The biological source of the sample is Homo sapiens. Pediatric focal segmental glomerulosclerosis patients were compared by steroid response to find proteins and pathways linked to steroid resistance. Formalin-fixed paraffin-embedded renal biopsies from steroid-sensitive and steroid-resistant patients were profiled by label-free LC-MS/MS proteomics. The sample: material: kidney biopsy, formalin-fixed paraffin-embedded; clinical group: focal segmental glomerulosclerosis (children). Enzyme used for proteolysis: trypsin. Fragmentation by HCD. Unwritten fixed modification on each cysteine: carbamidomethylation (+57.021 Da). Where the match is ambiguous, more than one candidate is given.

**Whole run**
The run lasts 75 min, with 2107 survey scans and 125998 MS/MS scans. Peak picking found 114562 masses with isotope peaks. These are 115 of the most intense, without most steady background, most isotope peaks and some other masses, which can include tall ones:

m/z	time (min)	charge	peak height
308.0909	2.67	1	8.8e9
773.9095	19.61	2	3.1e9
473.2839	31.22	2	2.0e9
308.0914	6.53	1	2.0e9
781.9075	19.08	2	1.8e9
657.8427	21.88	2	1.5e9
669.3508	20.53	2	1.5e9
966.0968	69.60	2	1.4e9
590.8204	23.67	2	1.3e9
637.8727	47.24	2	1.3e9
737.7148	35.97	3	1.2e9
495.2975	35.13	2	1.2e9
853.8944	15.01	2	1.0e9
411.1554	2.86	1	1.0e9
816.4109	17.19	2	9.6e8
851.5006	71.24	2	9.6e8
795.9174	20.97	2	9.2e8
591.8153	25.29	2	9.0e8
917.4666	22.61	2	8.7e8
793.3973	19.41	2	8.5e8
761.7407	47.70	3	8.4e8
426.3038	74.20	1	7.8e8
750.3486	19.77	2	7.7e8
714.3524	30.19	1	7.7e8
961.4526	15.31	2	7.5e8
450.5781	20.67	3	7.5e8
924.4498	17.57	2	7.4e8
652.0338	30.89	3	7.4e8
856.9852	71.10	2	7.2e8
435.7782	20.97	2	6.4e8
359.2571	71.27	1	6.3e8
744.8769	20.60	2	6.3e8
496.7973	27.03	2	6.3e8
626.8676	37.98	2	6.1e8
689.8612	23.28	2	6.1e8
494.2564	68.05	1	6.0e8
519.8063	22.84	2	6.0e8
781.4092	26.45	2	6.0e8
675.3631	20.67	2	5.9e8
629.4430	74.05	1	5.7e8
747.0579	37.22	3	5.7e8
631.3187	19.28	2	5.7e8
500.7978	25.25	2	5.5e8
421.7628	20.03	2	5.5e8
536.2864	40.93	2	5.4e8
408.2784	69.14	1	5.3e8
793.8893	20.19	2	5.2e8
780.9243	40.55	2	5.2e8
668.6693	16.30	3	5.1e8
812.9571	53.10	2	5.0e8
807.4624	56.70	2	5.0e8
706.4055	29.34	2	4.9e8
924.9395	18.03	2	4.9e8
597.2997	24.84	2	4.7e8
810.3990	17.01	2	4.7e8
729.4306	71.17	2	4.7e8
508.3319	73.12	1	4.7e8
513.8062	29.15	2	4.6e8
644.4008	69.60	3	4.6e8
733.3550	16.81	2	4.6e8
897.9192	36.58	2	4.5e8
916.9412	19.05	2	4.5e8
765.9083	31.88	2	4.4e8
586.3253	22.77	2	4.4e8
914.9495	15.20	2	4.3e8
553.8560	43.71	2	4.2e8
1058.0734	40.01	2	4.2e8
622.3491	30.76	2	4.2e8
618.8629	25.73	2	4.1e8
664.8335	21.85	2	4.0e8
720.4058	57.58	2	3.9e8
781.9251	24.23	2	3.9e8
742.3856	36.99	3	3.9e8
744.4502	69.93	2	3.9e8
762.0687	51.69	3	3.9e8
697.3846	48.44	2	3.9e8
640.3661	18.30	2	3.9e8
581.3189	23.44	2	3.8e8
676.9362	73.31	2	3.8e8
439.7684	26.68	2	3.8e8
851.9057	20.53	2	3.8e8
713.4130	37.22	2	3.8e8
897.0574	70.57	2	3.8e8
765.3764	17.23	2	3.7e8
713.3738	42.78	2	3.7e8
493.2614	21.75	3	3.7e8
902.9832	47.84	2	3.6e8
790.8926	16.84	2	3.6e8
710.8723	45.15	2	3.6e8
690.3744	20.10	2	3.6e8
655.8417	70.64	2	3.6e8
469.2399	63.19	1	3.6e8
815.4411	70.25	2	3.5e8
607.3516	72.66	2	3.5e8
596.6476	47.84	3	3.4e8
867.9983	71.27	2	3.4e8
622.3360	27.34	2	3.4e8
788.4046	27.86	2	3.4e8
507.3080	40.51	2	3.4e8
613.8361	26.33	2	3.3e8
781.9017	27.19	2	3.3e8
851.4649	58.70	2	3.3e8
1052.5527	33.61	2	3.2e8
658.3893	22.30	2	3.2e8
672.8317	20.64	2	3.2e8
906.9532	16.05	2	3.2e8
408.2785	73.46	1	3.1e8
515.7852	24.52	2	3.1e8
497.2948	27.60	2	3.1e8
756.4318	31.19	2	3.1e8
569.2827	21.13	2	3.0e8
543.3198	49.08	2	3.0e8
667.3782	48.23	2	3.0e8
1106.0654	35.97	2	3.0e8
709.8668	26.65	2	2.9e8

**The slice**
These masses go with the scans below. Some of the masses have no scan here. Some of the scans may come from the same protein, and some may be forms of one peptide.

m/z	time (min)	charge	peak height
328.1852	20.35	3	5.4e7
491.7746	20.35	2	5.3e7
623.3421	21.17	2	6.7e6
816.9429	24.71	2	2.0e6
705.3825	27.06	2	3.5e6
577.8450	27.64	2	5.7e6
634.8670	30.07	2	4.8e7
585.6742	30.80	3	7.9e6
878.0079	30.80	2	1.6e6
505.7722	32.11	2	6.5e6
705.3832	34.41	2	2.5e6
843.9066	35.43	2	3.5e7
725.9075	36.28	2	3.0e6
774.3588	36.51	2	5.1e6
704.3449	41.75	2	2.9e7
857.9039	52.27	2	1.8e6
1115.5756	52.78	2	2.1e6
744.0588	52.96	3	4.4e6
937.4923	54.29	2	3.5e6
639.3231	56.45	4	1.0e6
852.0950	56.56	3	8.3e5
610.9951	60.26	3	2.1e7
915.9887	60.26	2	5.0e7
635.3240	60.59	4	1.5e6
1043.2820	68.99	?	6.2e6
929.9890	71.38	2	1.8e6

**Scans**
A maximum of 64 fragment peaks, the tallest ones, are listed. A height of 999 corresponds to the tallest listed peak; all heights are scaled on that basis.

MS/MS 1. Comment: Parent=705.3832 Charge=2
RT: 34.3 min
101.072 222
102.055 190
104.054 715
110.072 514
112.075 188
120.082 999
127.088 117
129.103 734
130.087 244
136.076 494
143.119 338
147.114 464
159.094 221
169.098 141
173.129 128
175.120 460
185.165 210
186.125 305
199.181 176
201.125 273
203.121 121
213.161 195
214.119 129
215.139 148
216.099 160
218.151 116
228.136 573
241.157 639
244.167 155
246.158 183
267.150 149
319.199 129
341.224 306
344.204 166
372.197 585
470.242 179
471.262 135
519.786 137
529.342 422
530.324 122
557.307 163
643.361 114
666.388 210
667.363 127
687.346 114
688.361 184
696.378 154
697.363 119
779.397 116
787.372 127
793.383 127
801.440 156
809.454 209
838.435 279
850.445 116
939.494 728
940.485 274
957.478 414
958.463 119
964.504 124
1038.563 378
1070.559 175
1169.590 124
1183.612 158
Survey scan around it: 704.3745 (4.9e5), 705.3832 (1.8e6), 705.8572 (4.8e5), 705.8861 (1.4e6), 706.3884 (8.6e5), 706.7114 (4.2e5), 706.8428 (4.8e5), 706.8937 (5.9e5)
Fragment annotation:
129.10	y1-H2O
939.49	y9
104.05	imm(M)
241.16	b2
372.20	b3
110.07	imm(H)
147.11	y1
529.34	y5
1038.56	y10
838.44	y8
201.13	y2-NH3
130.09	y1-NH3
666.39	y6
213.16	a2
470.24	y9++
344.20	a3
696.38	prec-H2O++
215.14	IT internal
519.79	y10++
471.26	b4
319.20	y3
1169.59	y11
218.15	y2
Peptide: (fo)-VIMVTGDHPITAK
ID confidence: 0.90
Could also be: none close

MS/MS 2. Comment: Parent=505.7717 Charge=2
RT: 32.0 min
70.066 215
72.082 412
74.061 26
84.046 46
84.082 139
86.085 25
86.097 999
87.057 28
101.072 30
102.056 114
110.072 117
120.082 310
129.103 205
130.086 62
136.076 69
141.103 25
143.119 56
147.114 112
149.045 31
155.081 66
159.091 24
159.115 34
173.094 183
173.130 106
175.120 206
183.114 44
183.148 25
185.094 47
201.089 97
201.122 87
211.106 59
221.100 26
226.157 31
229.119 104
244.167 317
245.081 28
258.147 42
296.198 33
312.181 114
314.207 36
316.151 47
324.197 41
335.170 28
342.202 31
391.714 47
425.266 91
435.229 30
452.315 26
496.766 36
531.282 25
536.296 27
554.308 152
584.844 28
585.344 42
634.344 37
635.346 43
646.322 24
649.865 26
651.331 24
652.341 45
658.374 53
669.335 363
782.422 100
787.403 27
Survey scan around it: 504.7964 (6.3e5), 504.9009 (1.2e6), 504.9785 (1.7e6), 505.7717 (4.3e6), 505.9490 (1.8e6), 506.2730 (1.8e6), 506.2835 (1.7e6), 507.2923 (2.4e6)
Fragment annotation:
86.10	imm(L/I)
669.34	y5
175.12	y1
554.31	y4
110.07	imm(H)
312.18	y2
102.06	imm(E)
229.12	b2
782.42	y6
425.27	y3
201.12	a2
211.11	b2-H2O
391.71	y6++
316.15	SLD internal
84.05	imm(E-H2O)
324.20	b3-H2O
314.21	a3
496.77	prec-H2O++
342.20	b3
435.23	y7++
335.17	y5++
536.30	y4-H2O
651.33	y5-H2O
Peptide: (fo)-LSLDELHR
ID confidence: 0.85
Could also be: none close

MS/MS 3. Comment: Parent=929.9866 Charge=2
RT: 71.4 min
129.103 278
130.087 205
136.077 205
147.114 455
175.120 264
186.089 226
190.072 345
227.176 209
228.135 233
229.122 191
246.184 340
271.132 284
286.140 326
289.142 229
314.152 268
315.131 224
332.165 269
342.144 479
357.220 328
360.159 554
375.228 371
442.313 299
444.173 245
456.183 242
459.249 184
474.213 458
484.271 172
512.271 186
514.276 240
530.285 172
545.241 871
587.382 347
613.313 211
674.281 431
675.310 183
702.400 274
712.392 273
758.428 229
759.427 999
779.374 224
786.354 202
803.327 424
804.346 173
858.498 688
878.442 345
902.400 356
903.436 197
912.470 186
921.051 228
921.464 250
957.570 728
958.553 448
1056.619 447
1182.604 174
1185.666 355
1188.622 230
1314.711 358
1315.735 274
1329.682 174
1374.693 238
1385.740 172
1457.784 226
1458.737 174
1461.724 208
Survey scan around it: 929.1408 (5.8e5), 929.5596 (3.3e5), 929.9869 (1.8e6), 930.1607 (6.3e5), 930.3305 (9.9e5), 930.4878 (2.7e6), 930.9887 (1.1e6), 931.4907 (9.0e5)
Fragment annotation:
759.43	y7
545.24	b5
957.57	y9
858.50	y8
360.16	b3
342.14	b3-H2O
147.11	y1
1056.62	y10
674.28	b6
803.33	b7
375.23	y3
1314.71	y12
902.40	b8
1185.67	y11
587.38	y5
246.18	y2
357.22	y3-H2O
286.14	GDL internal
129.10	y1-H2O
702.40	y6
332.17	a3
921.46	prec-NH3++
444.17	NAEE internal
456.18	b4-H2O
228.14	IN internal
186.09	NA internal
315.13	NAE internal
130.09	y1-NH3
1385.74	y13
Peptide: (fo)-MSINAEEVVVGDLVEVK
ID confidence: 0.85
Could also be: none close

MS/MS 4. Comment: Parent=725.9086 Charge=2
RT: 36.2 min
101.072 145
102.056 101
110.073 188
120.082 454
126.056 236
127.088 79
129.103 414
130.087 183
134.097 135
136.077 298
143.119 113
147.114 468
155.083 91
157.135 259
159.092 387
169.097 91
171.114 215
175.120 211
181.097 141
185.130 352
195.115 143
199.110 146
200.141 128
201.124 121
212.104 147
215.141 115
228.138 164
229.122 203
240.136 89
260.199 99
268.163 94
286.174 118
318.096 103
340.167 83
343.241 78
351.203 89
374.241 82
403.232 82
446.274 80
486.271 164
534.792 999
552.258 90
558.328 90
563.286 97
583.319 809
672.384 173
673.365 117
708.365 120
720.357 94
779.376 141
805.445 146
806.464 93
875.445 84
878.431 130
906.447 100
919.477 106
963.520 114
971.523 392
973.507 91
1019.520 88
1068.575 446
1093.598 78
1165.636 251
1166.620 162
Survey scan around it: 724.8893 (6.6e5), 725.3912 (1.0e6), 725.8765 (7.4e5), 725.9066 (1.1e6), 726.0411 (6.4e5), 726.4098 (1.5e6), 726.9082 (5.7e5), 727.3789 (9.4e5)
Fragment annotation:
534.79	y9++
583.32	y10++
147.11	y1
1068.58	y9
129.10	y1-H2O
971.52	y8
159.09	imm(W)
185.13	b2
157.14	a2
1165.64	y10
171.11	TP-CO internal
130.09	y1-NH3
672.38	y5
486.27	y8++
199.11	TP internal
195.12	PP internal
181.10	TP-H2O internal
286.17	b3
215.14	LT internal
102.06	imm(E)
260.20	y2
268.16	b3-H2O
446.27	y3
Peptide: ALTPPPTTPEWIK
ID confidence: 0.99
Could also be: none close

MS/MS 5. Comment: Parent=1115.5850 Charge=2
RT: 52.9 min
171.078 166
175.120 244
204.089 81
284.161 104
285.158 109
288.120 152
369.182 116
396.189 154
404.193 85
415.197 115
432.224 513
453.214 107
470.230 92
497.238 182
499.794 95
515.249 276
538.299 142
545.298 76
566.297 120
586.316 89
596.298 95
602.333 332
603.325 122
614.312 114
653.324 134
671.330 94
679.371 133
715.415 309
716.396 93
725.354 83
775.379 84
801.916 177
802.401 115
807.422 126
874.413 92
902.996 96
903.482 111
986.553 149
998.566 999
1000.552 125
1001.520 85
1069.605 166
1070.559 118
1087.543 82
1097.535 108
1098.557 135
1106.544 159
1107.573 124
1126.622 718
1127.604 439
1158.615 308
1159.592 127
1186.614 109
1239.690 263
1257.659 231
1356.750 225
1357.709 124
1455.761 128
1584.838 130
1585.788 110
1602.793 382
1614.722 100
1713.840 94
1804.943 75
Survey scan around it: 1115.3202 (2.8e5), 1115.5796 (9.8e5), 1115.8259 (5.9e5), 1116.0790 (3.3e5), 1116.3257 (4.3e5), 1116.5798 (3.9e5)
Fragment annotation:
1158.62	y11
1239.69	y12-H2O
175.12	y1
1257.66	y12
1356.75	y13
986.55	y9
1584.84	y15
1585.79	b15
874.41	b8
404.19	y4
Peptide: MSINAEEVVVGDLVEVK(me)GGDR
ID confidence: 0.30
Could also be: MSINAEEVVVGDLVE(me)VKGGDR, 0.05
The doubt is over which residue is modified.

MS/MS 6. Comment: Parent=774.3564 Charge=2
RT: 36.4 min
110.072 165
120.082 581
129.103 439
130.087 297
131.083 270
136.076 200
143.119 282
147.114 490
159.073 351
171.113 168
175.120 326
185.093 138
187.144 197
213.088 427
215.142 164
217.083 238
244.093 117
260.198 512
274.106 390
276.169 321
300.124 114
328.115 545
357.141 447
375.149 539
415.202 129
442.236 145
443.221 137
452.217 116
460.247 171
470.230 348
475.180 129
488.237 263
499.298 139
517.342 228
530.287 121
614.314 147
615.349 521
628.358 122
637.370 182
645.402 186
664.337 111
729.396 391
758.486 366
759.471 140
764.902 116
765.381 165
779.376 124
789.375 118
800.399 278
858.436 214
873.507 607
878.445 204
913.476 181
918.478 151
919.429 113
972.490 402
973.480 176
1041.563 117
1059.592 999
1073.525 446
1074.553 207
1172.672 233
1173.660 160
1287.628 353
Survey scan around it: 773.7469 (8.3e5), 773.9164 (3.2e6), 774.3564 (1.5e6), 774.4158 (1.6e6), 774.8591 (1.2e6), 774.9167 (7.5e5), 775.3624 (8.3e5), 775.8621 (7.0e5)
Fragment annotation:
120.08	imm(F)
328.12	b3
615.35	y5
1073.53	y9
213.09	b2
972.49	y8
729.40	y6
175.12	y1
276.17	y2
858.44	y7
185.09	a2
475.18	b4
300.12	a3
Peptide: (fo)-SPDFTNENPLETR
ID confidence: 0.80
Could also be: none close

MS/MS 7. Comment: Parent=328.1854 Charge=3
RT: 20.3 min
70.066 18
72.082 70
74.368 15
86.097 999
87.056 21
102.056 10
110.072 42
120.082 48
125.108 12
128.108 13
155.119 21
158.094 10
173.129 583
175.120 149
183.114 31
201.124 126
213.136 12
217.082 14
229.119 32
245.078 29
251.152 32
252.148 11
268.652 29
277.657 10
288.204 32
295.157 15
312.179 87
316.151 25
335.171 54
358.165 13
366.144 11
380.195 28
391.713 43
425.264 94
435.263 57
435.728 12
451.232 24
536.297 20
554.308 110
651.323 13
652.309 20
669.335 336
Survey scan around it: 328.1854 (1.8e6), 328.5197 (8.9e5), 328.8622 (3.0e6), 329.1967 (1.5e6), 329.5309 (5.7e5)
Against scan 2, this peptide measures about 27.99 Da lighter. The peaks in common include that scan's y1, y2, y3, y4, y5, y5++ and y6++. Moved by the same mass: that scan's b2 to 201.12.
Fragment annotation:
86.10	imm(L/I)
173.13	a2
669.34	y5
175.12	y1
201.12	b2
554.31	y4
425.26	y3
312.18	y2
335.17	y5++
391.71	y6++
110.07	imm(H)
251.15	LH internal
229.12	LD internal
183.11	b2-H2O
268.65	y4-H2O++
245.08	DE internal
380.20	ELH internal
316.15	SLD internal
536.30	y4-H2O
652.31	y5-NH3
217.08	DE-CO internal
358.17	LDE internal
651.32	y5-H2O
213.14	y3++
277.66	y4++
158.09	y1-NH3
102.06	imm(E)
Peptide: LSLDELHR
ID confidence: 0.99
Could also be: none close

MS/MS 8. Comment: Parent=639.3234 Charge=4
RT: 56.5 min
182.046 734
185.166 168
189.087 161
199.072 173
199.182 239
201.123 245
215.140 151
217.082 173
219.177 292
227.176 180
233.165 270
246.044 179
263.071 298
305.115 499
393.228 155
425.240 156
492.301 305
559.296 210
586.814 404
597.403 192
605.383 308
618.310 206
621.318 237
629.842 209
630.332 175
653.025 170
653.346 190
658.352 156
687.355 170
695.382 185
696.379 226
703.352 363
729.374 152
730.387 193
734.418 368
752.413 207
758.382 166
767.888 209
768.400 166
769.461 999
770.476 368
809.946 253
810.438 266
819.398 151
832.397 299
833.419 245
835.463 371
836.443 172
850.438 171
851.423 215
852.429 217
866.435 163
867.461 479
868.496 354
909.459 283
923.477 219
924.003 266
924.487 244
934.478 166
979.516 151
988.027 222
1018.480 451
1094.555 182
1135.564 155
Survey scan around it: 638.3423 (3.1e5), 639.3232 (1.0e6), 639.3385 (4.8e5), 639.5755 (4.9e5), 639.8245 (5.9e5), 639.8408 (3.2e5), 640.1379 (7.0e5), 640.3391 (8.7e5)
Fragment annotation: no assignments
Peptide: not identified

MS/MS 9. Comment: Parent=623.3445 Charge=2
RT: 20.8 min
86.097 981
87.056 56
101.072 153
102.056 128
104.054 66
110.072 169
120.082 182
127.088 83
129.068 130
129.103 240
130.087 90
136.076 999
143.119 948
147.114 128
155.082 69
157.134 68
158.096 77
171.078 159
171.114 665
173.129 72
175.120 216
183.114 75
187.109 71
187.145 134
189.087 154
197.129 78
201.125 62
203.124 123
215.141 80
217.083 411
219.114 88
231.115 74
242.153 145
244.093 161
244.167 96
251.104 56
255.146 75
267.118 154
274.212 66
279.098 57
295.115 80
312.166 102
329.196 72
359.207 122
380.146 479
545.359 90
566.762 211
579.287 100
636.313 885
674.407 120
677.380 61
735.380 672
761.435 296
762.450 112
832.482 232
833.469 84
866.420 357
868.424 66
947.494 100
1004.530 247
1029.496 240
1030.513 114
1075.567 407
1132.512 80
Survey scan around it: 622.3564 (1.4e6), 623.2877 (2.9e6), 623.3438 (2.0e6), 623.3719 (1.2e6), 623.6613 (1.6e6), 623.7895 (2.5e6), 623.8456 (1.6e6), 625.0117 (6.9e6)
Fragment annotation: no assignments
Peptide: not identified

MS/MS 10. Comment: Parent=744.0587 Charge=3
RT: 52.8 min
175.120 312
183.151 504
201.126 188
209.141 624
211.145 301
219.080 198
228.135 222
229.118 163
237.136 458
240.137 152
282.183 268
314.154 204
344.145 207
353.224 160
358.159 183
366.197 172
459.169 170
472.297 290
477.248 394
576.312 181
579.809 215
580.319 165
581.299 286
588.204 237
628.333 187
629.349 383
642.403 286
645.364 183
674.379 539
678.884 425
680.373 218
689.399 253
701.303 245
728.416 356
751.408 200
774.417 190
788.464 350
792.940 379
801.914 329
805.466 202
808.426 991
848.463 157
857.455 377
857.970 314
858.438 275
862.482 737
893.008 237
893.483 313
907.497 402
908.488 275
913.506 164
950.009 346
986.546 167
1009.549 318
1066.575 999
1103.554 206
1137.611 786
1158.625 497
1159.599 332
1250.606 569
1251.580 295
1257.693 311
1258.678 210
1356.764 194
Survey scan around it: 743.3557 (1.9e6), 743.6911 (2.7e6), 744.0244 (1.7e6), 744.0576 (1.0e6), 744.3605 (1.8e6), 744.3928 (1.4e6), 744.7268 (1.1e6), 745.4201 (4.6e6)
Fragment annotation:
1158.63	y11
678.88	y13++
629.35	y12++
792.94	y15++
857.46	y16++
728.42	y14++
950.01	y18++
175.12	y1
1257.69	y12
579.81	y11++
314.15	b3-H2O
219.08	b2
1356.76	y13
774.42	y7
628.33	y6-NH3
645.36	y6
848.46	y16-H2O++
Peptide: MSINAEEVVVGDLVEVK(me)GGDR
ID confidence: 0.65
Could also be: MSINAEEVVVGDLVEVKGGD(me)R, 0.15
The doubt is over which residue is modified.

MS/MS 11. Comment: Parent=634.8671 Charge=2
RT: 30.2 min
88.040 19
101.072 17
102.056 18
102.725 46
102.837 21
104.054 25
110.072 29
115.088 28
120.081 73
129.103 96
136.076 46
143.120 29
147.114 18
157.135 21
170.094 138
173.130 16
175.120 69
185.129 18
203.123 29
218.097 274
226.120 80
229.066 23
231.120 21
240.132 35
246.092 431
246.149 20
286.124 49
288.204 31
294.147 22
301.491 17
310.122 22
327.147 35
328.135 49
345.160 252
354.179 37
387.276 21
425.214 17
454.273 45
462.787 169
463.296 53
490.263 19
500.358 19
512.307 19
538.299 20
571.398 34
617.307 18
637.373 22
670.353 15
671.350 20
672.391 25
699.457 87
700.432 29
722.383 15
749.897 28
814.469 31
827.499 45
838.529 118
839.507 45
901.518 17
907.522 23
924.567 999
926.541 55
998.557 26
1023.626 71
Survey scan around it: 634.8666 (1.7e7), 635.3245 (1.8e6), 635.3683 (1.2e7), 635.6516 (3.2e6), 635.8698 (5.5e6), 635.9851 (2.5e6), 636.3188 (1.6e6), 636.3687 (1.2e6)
Fragment annotation:
924.57	y8
246.09	b2
218.10	a2
345.16	b3
462.79	y8++
699.46	y6
226.12	PQ internal
1023.63	y9
175.12	y1
328.14	b3-NH3
827.50	y7
454.27	y8-NH3++
354.18	PQQ internal
327.15	b3-H2O
571.40	y5
288.20	y2
104.05	imm(M)
229.07	b2-NH3
637.37	PQQALV internal
157.14	AL-CO internal
387.28	y3
538.30	PQQAL internal
500.36	y4
185.13	AL internal
101.07	imm(Q)
425.21	PQQA internal
Peptide: NMVPQQALVIR
ID confidence: 0.99
Could also be: none close

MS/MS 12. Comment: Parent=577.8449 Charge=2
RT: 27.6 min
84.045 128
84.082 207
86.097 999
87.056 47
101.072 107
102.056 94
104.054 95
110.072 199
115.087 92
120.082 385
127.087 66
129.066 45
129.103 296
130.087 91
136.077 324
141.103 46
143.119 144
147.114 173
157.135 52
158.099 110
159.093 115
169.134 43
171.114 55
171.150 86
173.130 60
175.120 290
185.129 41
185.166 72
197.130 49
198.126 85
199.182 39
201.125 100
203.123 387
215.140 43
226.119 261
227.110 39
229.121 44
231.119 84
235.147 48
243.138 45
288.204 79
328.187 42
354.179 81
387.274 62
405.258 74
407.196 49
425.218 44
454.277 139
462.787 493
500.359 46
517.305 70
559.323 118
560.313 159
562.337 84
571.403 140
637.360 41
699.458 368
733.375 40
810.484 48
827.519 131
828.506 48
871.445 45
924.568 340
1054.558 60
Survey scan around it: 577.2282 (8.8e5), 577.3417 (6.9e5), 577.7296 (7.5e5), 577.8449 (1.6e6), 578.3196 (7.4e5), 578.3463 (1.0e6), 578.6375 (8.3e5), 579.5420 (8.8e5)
Compared with scan 11, this peptide measures about 114.04 Da lighter. Recurring here: that scan's y2, y3, y4, y5, y6, y7, y8 and y8++. Moved by the same mass: that scan's b3 to 231.12 (b2 here).
Fragment annotation:
86.10	imm(L/I)
462.79	y8++
203.12	a2
699.46	y6
924.57	y8
175.12	y1
226.12	PQ internal
571.40	y5
454.28	y8-NH3++
827.52	y7
84.05	imm(Q-NH3)
101.07	imm(Q)
104.05	imm(M)
198.13	PQ-CO internal
231.12	b2
354.18	PQQ internal
288.20	y2
387.27	y3
157.14	AL-CO internal
197.13	VP internal
810.48	y7-NH3
500.36	y4
425.22	PQQA internal
169.13	VP-CO internal
185.13	AL internal
Peptide: MVPQQALVIR
ID confidence: 0.99
Could also be: none close

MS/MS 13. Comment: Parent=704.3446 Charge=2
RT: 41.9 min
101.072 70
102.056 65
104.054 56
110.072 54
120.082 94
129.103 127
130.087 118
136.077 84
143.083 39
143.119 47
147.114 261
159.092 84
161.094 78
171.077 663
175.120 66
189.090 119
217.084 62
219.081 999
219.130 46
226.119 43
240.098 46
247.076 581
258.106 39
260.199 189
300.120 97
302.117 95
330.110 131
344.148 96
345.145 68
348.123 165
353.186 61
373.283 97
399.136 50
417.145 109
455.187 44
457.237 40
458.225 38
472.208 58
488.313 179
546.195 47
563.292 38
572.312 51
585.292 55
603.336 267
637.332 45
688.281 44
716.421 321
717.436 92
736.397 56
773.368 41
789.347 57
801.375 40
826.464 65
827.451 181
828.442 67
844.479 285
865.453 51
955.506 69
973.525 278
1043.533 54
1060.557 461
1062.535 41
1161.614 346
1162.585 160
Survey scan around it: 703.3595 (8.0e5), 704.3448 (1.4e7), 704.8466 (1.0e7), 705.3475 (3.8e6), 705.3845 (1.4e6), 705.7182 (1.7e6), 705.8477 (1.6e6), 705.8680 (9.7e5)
Fragment annotation:
219.08	a2
171.08	TS-H2O internal
247.08	b2
1060.56	y9
1161.61	y10
716.42	y6
844.48	y7
973.53	y8
603.34	y5
147.11	y1
260.20	y2
827.45	y7-NH3
488.31	y4
348.12	b3
330.11	b3-H2O
129.10	y1-H2O
189.09	TS internal
130.09	y1-NH3
417.15	b4-H2O
373.28	y3
344.15	LDD internal
161.09	TS-CO internal
101.07	imm(Q)
955.51	y8-H2O
102.06	imm(E)
826.46	y7-H2O
217.08	SE internal
472.21	QLDD internal
104.05	imm(M)
1043.53	y9-NH3
546.20	b5-H2O
458.23	SEQL internal
Peptide: DMTSEQLDDILK
ID confidence: 0.99
Could also be: none close

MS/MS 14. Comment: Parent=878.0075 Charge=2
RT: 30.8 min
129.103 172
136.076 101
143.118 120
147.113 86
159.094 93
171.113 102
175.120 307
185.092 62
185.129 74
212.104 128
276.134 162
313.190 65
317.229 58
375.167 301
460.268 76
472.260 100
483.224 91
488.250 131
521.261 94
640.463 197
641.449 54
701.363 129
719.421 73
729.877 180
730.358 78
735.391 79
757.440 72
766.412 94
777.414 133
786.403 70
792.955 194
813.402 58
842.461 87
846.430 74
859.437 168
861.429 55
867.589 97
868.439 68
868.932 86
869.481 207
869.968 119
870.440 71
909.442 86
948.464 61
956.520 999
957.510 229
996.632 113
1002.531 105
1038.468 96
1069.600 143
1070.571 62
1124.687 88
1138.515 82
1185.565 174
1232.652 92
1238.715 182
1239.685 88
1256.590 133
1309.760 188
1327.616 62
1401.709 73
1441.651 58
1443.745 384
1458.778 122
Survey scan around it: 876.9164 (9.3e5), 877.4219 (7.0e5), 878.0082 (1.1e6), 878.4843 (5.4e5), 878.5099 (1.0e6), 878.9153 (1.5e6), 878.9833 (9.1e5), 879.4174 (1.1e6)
Fragment annotation:
175.12	y1
869.48	prec-NH3++
640.46	y5
792.96	y13++
1309.76	y11
1238.72	y10
143.12	a2
996.63	y8
171.11	b2
867.59	y7
1124.69	y9
719.42	y12++
317.23	y2
Peptide: AVFQANQENLPILK(me)R
ID confidence: 0.90
Could also be: none close

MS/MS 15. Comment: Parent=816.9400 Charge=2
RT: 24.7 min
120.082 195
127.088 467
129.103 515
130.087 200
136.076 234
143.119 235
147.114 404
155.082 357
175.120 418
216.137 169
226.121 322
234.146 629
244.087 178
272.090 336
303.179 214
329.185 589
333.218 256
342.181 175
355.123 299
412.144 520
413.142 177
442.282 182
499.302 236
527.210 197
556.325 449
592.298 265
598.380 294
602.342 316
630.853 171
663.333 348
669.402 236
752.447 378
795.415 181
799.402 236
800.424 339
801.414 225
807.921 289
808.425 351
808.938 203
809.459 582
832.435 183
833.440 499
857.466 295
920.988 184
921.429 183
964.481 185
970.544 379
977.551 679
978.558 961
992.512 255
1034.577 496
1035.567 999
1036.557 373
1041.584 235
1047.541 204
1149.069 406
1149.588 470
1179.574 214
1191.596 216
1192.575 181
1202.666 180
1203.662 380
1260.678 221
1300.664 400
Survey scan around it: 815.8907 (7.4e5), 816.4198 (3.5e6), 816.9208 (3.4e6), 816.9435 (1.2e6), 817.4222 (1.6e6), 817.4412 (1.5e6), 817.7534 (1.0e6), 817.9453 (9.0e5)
Fragment annotation:
234.15	y2
329.19	b3
129.10	y1-H2O
833.44	y9
147.11	y1
1300.66	b14
970.54	b10
808.43	prec-NH3++
663.33	y7
857.47	b9
592.30	y6
333.22	y3
669.40	b7
1041.58	b11
1191.60	y13
130.09	y1-NH3
964.48	y10
216.14	y2-H2O
Peptide: K(me)ADIGVAMGIAGSDVSK
ID confidence: 0.65
Could also be: KAD(me)IGVAMGIAGSDVSK, 0.20
The doubt is over which residue is modified.

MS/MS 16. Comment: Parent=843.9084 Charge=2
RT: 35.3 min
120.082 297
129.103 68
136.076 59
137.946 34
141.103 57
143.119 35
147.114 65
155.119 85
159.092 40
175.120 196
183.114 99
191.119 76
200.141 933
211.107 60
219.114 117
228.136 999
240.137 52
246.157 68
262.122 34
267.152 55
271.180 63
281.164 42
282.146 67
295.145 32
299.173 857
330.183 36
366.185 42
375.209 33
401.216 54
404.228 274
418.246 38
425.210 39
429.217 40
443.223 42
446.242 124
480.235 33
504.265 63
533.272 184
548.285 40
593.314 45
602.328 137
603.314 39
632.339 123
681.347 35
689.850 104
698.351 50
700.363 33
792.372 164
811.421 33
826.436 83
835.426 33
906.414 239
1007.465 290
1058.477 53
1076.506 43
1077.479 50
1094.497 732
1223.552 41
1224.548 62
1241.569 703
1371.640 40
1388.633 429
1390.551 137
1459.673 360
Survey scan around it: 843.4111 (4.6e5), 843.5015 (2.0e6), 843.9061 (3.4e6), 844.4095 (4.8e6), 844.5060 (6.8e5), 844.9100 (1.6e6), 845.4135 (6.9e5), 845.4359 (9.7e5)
Fragment annotation:
228.14	b2
200.14	a2
299.17	b3
1094.50	y10
1241.57	y11
1388.63	y12
1459.67	y13
120.08	imm(F)
1007.47	y9
404.23	y4
906.41	y8
175.12	y1
533.27	y5
792.37	y7
446.24	b4
632.34	y6
219.11	AF internal
191.12	AF-CO internal
246.16	y2
282.15	b3-NH3
271.18	a3
1224.55	y11-NH3
211.11	b2-NH3
267.15	FF-CO internal
1077.48	y10-NH3
593.31	b5
366.19	AFF internal
281.16	b3-H2O
1223.55	y11-H2O
429.22	b4-NH3
418.25	a4
330.18	y3-NH3
295.15	FF internal
Peptide: NIAFFSTNCVEGTAR
ID confidence: 0.99
Could also be: none close

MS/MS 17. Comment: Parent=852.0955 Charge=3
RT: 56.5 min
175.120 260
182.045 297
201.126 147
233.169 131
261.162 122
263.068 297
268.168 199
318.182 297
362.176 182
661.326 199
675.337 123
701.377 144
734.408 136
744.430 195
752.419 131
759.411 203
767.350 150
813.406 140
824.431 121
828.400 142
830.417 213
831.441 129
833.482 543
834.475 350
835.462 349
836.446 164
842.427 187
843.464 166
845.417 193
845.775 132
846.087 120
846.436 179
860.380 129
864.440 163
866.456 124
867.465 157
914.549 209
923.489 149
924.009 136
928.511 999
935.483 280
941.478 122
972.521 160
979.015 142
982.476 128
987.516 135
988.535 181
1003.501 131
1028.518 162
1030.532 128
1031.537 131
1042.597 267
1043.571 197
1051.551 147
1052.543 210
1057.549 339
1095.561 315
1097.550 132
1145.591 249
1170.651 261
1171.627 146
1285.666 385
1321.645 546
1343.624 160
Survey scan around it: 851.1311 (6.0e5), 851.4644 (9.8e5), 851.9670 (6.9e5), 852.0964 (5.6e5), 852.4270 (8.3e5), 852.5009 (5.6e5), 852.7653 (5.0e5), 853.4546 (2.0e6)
Fragment annotation:
835.46	y7
263.07	b2
175.12	y1
1052.54	y17++
1043.57	y17-H2O++
972.52	y8
867.47	y14++
979.02	y16-H2O++
924.01	y15++
734.41	y6
752.42	y12++
860.38	b14++
846.09	prec-H2O+++
Peptide: DM(ox)TSEQLDDILK(me)YHTEIVFAR
ID confidence: 0.25
Could also be: DM(ox)TSEQLDD(me)ILKYHTEIVFAR, 0.05; DM(ox)TSEQLD(me)DILKYHTEIVFAR, 0.05
The doubt is over which residue is modified.

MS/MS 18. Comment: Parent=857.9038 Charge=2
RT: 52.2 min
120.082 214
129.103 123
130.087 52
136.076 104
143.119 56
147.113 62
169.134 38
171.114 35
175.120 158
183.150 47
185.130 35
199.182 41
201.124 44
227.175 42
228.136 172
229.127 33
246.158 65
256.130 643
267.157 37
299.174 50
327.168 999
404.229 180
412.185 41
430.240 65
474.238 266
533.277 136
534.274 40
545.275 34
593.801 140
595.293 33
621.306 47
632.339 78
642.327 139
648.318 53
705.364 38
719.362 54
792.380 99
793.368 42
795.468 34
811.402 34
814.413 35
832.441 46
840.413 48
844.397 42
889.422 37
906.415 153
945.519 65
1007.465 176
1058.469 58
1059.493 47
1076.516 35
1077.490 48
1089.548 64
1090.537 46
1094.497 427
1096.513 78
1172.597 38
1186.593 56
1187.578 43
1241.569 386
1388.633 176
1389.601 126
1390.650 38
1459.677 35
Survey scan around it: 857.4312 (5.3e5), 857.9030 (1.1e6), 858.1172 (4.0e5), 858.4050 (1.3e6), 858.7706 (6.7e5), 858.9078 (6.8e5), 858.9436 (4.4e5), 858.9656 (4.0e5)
Against scan 16, the neutral mass is about 27.99 Da heavier. The peaks in common include that scan's y6, y7, y8, y9, y10, y11, y12 and y13. Shifted by that mass: scan 16's b2 to 256.13, b3 to 327.17, b4 to 474.24, b5 to 621.31.
Fragment annotation:
327.17	b3
256.13	b2
1094.50	y10
1241.57	y11
474.24	b4
120.08	imm(F)
404.23	y4
1388.63	y12
1007.47	y9
228.14	a2
175.12	y1
906.42	y8
533.28	y5
792.38	y7
632.34	y6
246.16	y2
299.17	a3
621.31	b5
1459.68	y13
185.13	IA internal
Peptide: (fo)-NIAFFSTNCVEGTAR
ID confidence: 0.90
Could also be: none close

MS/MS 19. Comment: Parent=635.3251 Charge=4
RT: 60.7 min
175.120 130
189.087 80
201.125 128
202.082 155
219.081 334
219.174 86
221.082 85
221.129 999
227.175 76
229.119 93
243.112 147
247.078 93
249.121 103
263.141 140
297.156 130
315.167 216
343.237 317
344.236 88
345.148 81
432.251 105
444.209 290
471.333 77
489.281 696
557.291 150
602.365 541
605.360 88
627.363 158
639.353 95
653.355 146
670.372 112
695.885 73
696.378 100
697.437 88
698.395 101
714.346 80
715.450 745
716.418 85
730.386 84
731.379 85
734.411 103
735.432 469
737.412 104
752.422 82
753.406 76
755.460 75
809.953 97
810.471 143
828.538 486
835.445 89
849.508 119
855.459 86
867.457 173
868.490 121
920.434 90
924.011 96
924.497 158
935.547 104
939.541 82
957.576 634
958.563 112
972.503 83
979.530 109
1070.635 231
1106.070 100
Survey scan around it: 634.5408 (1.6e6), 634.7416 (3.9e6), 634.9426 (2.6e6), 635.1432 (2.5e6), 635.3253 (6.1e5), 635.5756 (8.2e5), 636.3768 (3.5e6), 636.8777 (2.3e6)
Fragment annotation:
219.08	a2
867.46	y14++
175.12	y1
979.53	y16-NH3++
734.41	y6
809.95	y13++
924.01	y15++
639.35	y10++
247.08	b2
716.42	y6-H2O
695.89	y11++
Peptide: DMTSEQLDDILK(me)YHTEIVFAR
ID confidence: 0.35
Could also be: none close

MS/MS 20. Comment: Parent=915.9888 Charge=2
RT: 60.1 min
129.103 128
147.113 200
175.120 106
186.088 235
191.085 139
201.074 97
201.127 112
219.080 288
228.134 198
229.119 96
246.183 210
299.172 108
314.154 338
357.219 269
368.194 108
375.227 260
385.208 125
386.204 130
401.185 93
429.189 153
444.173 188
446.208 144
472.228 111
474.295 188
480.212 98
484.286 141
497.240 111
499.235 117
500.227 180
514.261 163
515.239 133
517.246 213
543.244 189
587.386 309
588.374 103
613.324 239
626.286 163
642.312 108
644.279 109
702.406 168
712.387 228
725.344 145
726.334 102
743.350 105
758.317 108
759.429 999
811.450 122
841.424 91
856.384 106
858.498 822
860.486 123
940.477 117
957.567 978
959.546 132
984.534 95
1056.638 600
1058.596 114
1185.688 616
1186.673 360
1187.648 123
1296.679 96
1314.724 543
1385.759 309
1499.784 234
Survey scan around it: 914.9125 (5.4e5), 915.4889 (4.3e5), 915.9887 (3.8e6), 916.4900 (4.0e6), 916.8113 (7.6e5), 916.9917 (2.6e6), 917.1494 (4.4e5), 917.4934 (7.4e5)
Relative to scan 3, this peptide measures about 28.00 Da lighter. Recurring here: scan 3's y6, y7, y8, y9, y10, y11, y12 and y13. Moved by the same mass: scan 3's b5 to 517.25.
Fragment annotation:
759.43	y7
957.57	y9
858.50	y8
1185.69	y11
1056.64	y10
1314.72	y12
314.15	b3-H2O
587.39	y5
1385.76	y13
219.08	b2
357.22	y3-H2O
375.23	y3
186.09	NA internal
517.25	b5
246.18	y2
147.11	y1
228.13	IN internal
444.17	NAEE internal
474.30	y4
702.41	y6
446.21	b4
191.09	a2
386.20	SINA internal
129.10	y1-H2O
385.21	VGDL internal
499.24	b5-H2O
201.13	SI internal
299.17	INA internal
856.38	b8-H2O
229.12	EV internal
Peptide: MSINAEEVVVGDLVEVK
ID confidence: 0.99
Could also be: none close

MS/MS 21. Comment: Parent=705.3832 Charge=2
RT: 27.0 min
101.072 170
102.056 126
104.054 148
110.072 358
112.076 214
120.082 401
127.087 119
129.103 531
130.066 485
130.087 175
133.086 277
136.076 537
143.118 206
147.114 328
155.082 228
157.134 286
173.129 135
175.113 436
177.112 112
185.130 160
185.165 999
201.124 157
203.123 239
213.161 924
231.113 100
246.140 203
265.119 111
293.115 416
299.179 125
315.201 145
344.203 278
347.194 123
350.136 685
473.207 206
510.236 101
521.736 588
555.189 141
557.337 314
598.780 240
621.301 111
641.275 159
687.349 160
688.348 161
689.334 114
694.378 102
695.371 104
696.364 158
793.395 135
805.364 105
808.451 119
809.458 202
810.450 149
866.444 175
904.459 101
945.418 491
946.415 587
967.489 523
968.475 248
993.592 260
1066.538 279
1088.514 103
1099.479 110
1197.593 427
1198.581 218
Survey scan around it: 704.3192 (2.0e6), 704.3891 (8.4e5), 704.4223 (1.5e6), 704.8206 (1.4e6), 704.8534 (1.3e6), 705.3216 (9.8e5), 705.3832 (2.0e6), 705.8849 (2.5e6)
Fragment annotation:
185.17	a2
213.16	b2
129.10	y1-H2O
967.49	y9
1197.59	y11
110.07	imm(H)
147.11	y1
557.34	y5
1066.54	y10
344.20	b3
130.09	y1-NH3
866.44	y8
696.36	prec-H2O++
201.12	y2-NH3
104.05	imm(M)
347.19	y3
694.38	y6
Peptide: VIMVTGDHPIT(fo)AK
ID confidence: 0.80
Could also be: VIMVTGDHPITAK(fo), 0.10
The doubt is over which residue is modified.

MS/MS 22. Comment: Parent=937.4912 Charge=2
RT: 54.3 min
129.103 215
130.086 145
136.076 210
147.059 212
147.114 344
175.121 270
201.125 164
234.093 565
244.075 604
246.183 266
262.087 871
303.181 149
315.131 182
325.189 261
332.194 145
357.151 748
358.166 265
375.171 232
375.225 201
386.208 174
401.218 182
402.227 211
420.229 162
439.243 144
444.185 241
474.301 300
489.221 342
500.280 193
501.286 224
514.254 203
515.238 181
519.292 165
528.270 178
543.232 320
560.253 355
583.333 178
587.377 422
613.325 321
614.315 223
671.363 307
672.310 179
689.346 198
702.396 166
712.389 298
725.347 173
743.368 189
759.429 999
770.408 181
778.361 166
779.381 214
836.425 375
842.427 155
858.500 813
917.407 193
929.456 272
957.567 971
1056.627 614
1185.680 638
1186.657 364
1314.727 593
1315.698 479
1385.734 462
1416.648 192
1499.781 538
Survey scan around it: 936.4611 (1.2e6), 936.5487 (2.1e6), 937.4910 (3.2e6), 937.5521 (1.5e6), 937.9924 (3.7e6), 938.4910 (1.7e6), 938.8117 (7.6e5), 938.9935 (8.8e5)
Relative to scan 20, this peptide measures about 43.00 Da heavier. Recurring here: that scan's y6, y7, y8, y9, y10, y11, y12 and y13. Moved by the same mass: scan 20's b2 to 262.09, b4 to 489.22, b5 to 560.25.
Fragment annotation:
759.43	y7
957.57	y9
262.09	b2
858.50	y8
1185.68	y11
1056.63	y10
244.08	b2-H2O
1314.73	y12
234.09	a2
1499.78	y14
1385.73	y13
587.38	y5
560.25	b5
147.11	y1
489.22	b4
543.23	b5-NH3
474.30	y4
246.18	y2
375.17	b3
129.10	y1-H2O
147.06	a1
375.23	y3
917.41	b8
315.13	NAE internal
386.21	SINA internal
702.40	y6
201.13	SI internal
130.09	y1-NH3
Peptide: (carb)-MSINAEEVVVGDLVEVK
ID confidence: 0.75
Could also be: none close

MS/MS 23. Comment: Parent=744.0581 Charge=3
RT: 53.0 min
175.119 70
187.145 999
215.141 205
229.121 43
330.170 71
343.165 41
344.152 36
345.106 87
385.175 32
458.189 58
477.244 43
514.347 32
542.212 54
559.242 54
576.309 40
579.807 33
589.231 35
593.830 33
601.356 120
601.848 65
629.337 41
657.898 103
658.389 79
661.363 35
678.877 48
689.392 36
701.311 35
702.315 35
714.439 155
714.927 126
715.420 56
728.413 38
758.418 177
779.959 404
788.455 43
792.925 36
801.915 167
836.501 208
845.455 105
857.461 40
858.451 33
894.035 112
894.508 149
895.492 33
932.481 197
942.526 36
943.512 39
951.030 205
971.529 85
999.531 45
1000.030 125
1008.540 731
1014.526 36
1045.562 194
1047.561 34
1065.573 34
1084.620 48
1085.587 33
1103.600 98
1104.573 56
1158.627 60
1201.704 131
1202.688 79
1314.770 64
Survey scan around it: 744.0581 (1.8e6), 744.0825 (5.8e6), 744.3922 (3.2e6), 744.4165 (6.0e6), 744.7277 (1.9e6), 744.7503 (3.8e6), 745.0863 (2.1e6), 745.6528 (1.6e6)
Fragment annotation: no assignments
Peptide: unknown

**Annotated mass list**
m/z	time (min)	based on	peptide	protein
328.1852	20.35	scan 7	LSLDELHR	ATP1A1
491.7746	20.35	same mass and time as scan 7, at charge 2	LSLDELHR	ATP1A1
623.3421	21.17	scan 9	unknown	-
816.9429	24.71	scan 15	K(me)ADIGVAMGIAGSDVSK (site uncertain)	ATP1A1 (or a close relative)
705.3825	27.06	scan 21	VIMVTGDHPIT(fo)AK (site uncertain)	ATP1A1 (or a close relative)
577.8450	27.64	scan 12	MVPQQALVIR	ATP1A1 (or a close relative)
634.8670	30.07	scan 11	NMVPQQALVIR	ATP1A1 (or a close relative)
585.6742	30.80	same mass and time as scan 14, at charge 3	AVFQANQENLPILK(me)R	ATP1A1
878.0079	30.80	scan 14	AVFQANQENLPILK(me)R	ATP1A1
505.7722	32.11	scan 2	(fo)-LSLDELHR	ATP1A1
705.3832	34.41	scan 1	(fo)-VIMVTGDHPITAK	ATP1A1 (or a close relative)
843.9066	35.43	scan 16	NIAFFSTNCVEGTAR	ATP1A1
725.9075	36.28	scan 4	ALTPPPTTPEWIK	ATP1A1
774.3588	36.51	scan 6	(fo)-SPDFTNENPLETR (uncertain)	ATP1A1, if the peptide is right
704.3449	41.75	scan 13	DMTSEQLDDILK	ATP1A1
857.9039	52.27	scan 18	(fo)-NIAFFSTNCVEGTAR	ATP1A1
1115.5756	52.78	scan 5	MSINAEEVVVGDLVEVK(me)GGDR (only a guess)	ATP1A1, if the peptide is right
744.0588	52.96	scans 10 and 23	MSINAEEVVVGDLVEVK(me)GGDR (uncertain)	ATP1A1, if the peptide is right
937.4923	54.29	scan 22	(carb)-MSINAEEVVVGDLVEVK (uncertain)	ATP1A1, if the peptide is right
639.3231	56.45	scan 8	unknown	-
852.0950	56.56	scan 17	DM(ox)TSEQLDDILK(me)YHTEIVFAR (only a guess)	ATP1A1, if the peptide is right
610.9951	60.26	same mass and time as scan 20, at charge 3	MSINAEEVVVGDLVEVK	ATP1A1
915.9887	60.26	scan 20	MSINAEEVVVGDLVEVK	ATP1A1
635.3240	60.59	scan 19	DMTSEQLDDILK(me)YHTEIVFAR (only a guess)	ATP1A1, if the peptide is right
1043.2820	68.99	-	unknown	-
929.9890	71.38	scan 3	(fo)-MSINAEEVVVGDLVEVK	ATP1A1

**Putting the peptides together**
- Scans 1, 2, 3, 4, 7, 11, 12, 13, 14, 15, 16, 18, 20 and 21: 10 peptides of Sodium/potassium-transporting ATPase subunit alpha-1 (ATP1A1, P05023). These scans cover residues 46-53, 79-91, 163-173, 178-194, 241-255, 431-445, 613-625, 672-683 and 727-743 of its 1023 residues. 4 of the peptides could also come from a close relative. Scans 5, 6, 10, 17, 19 and 22 may belong here too.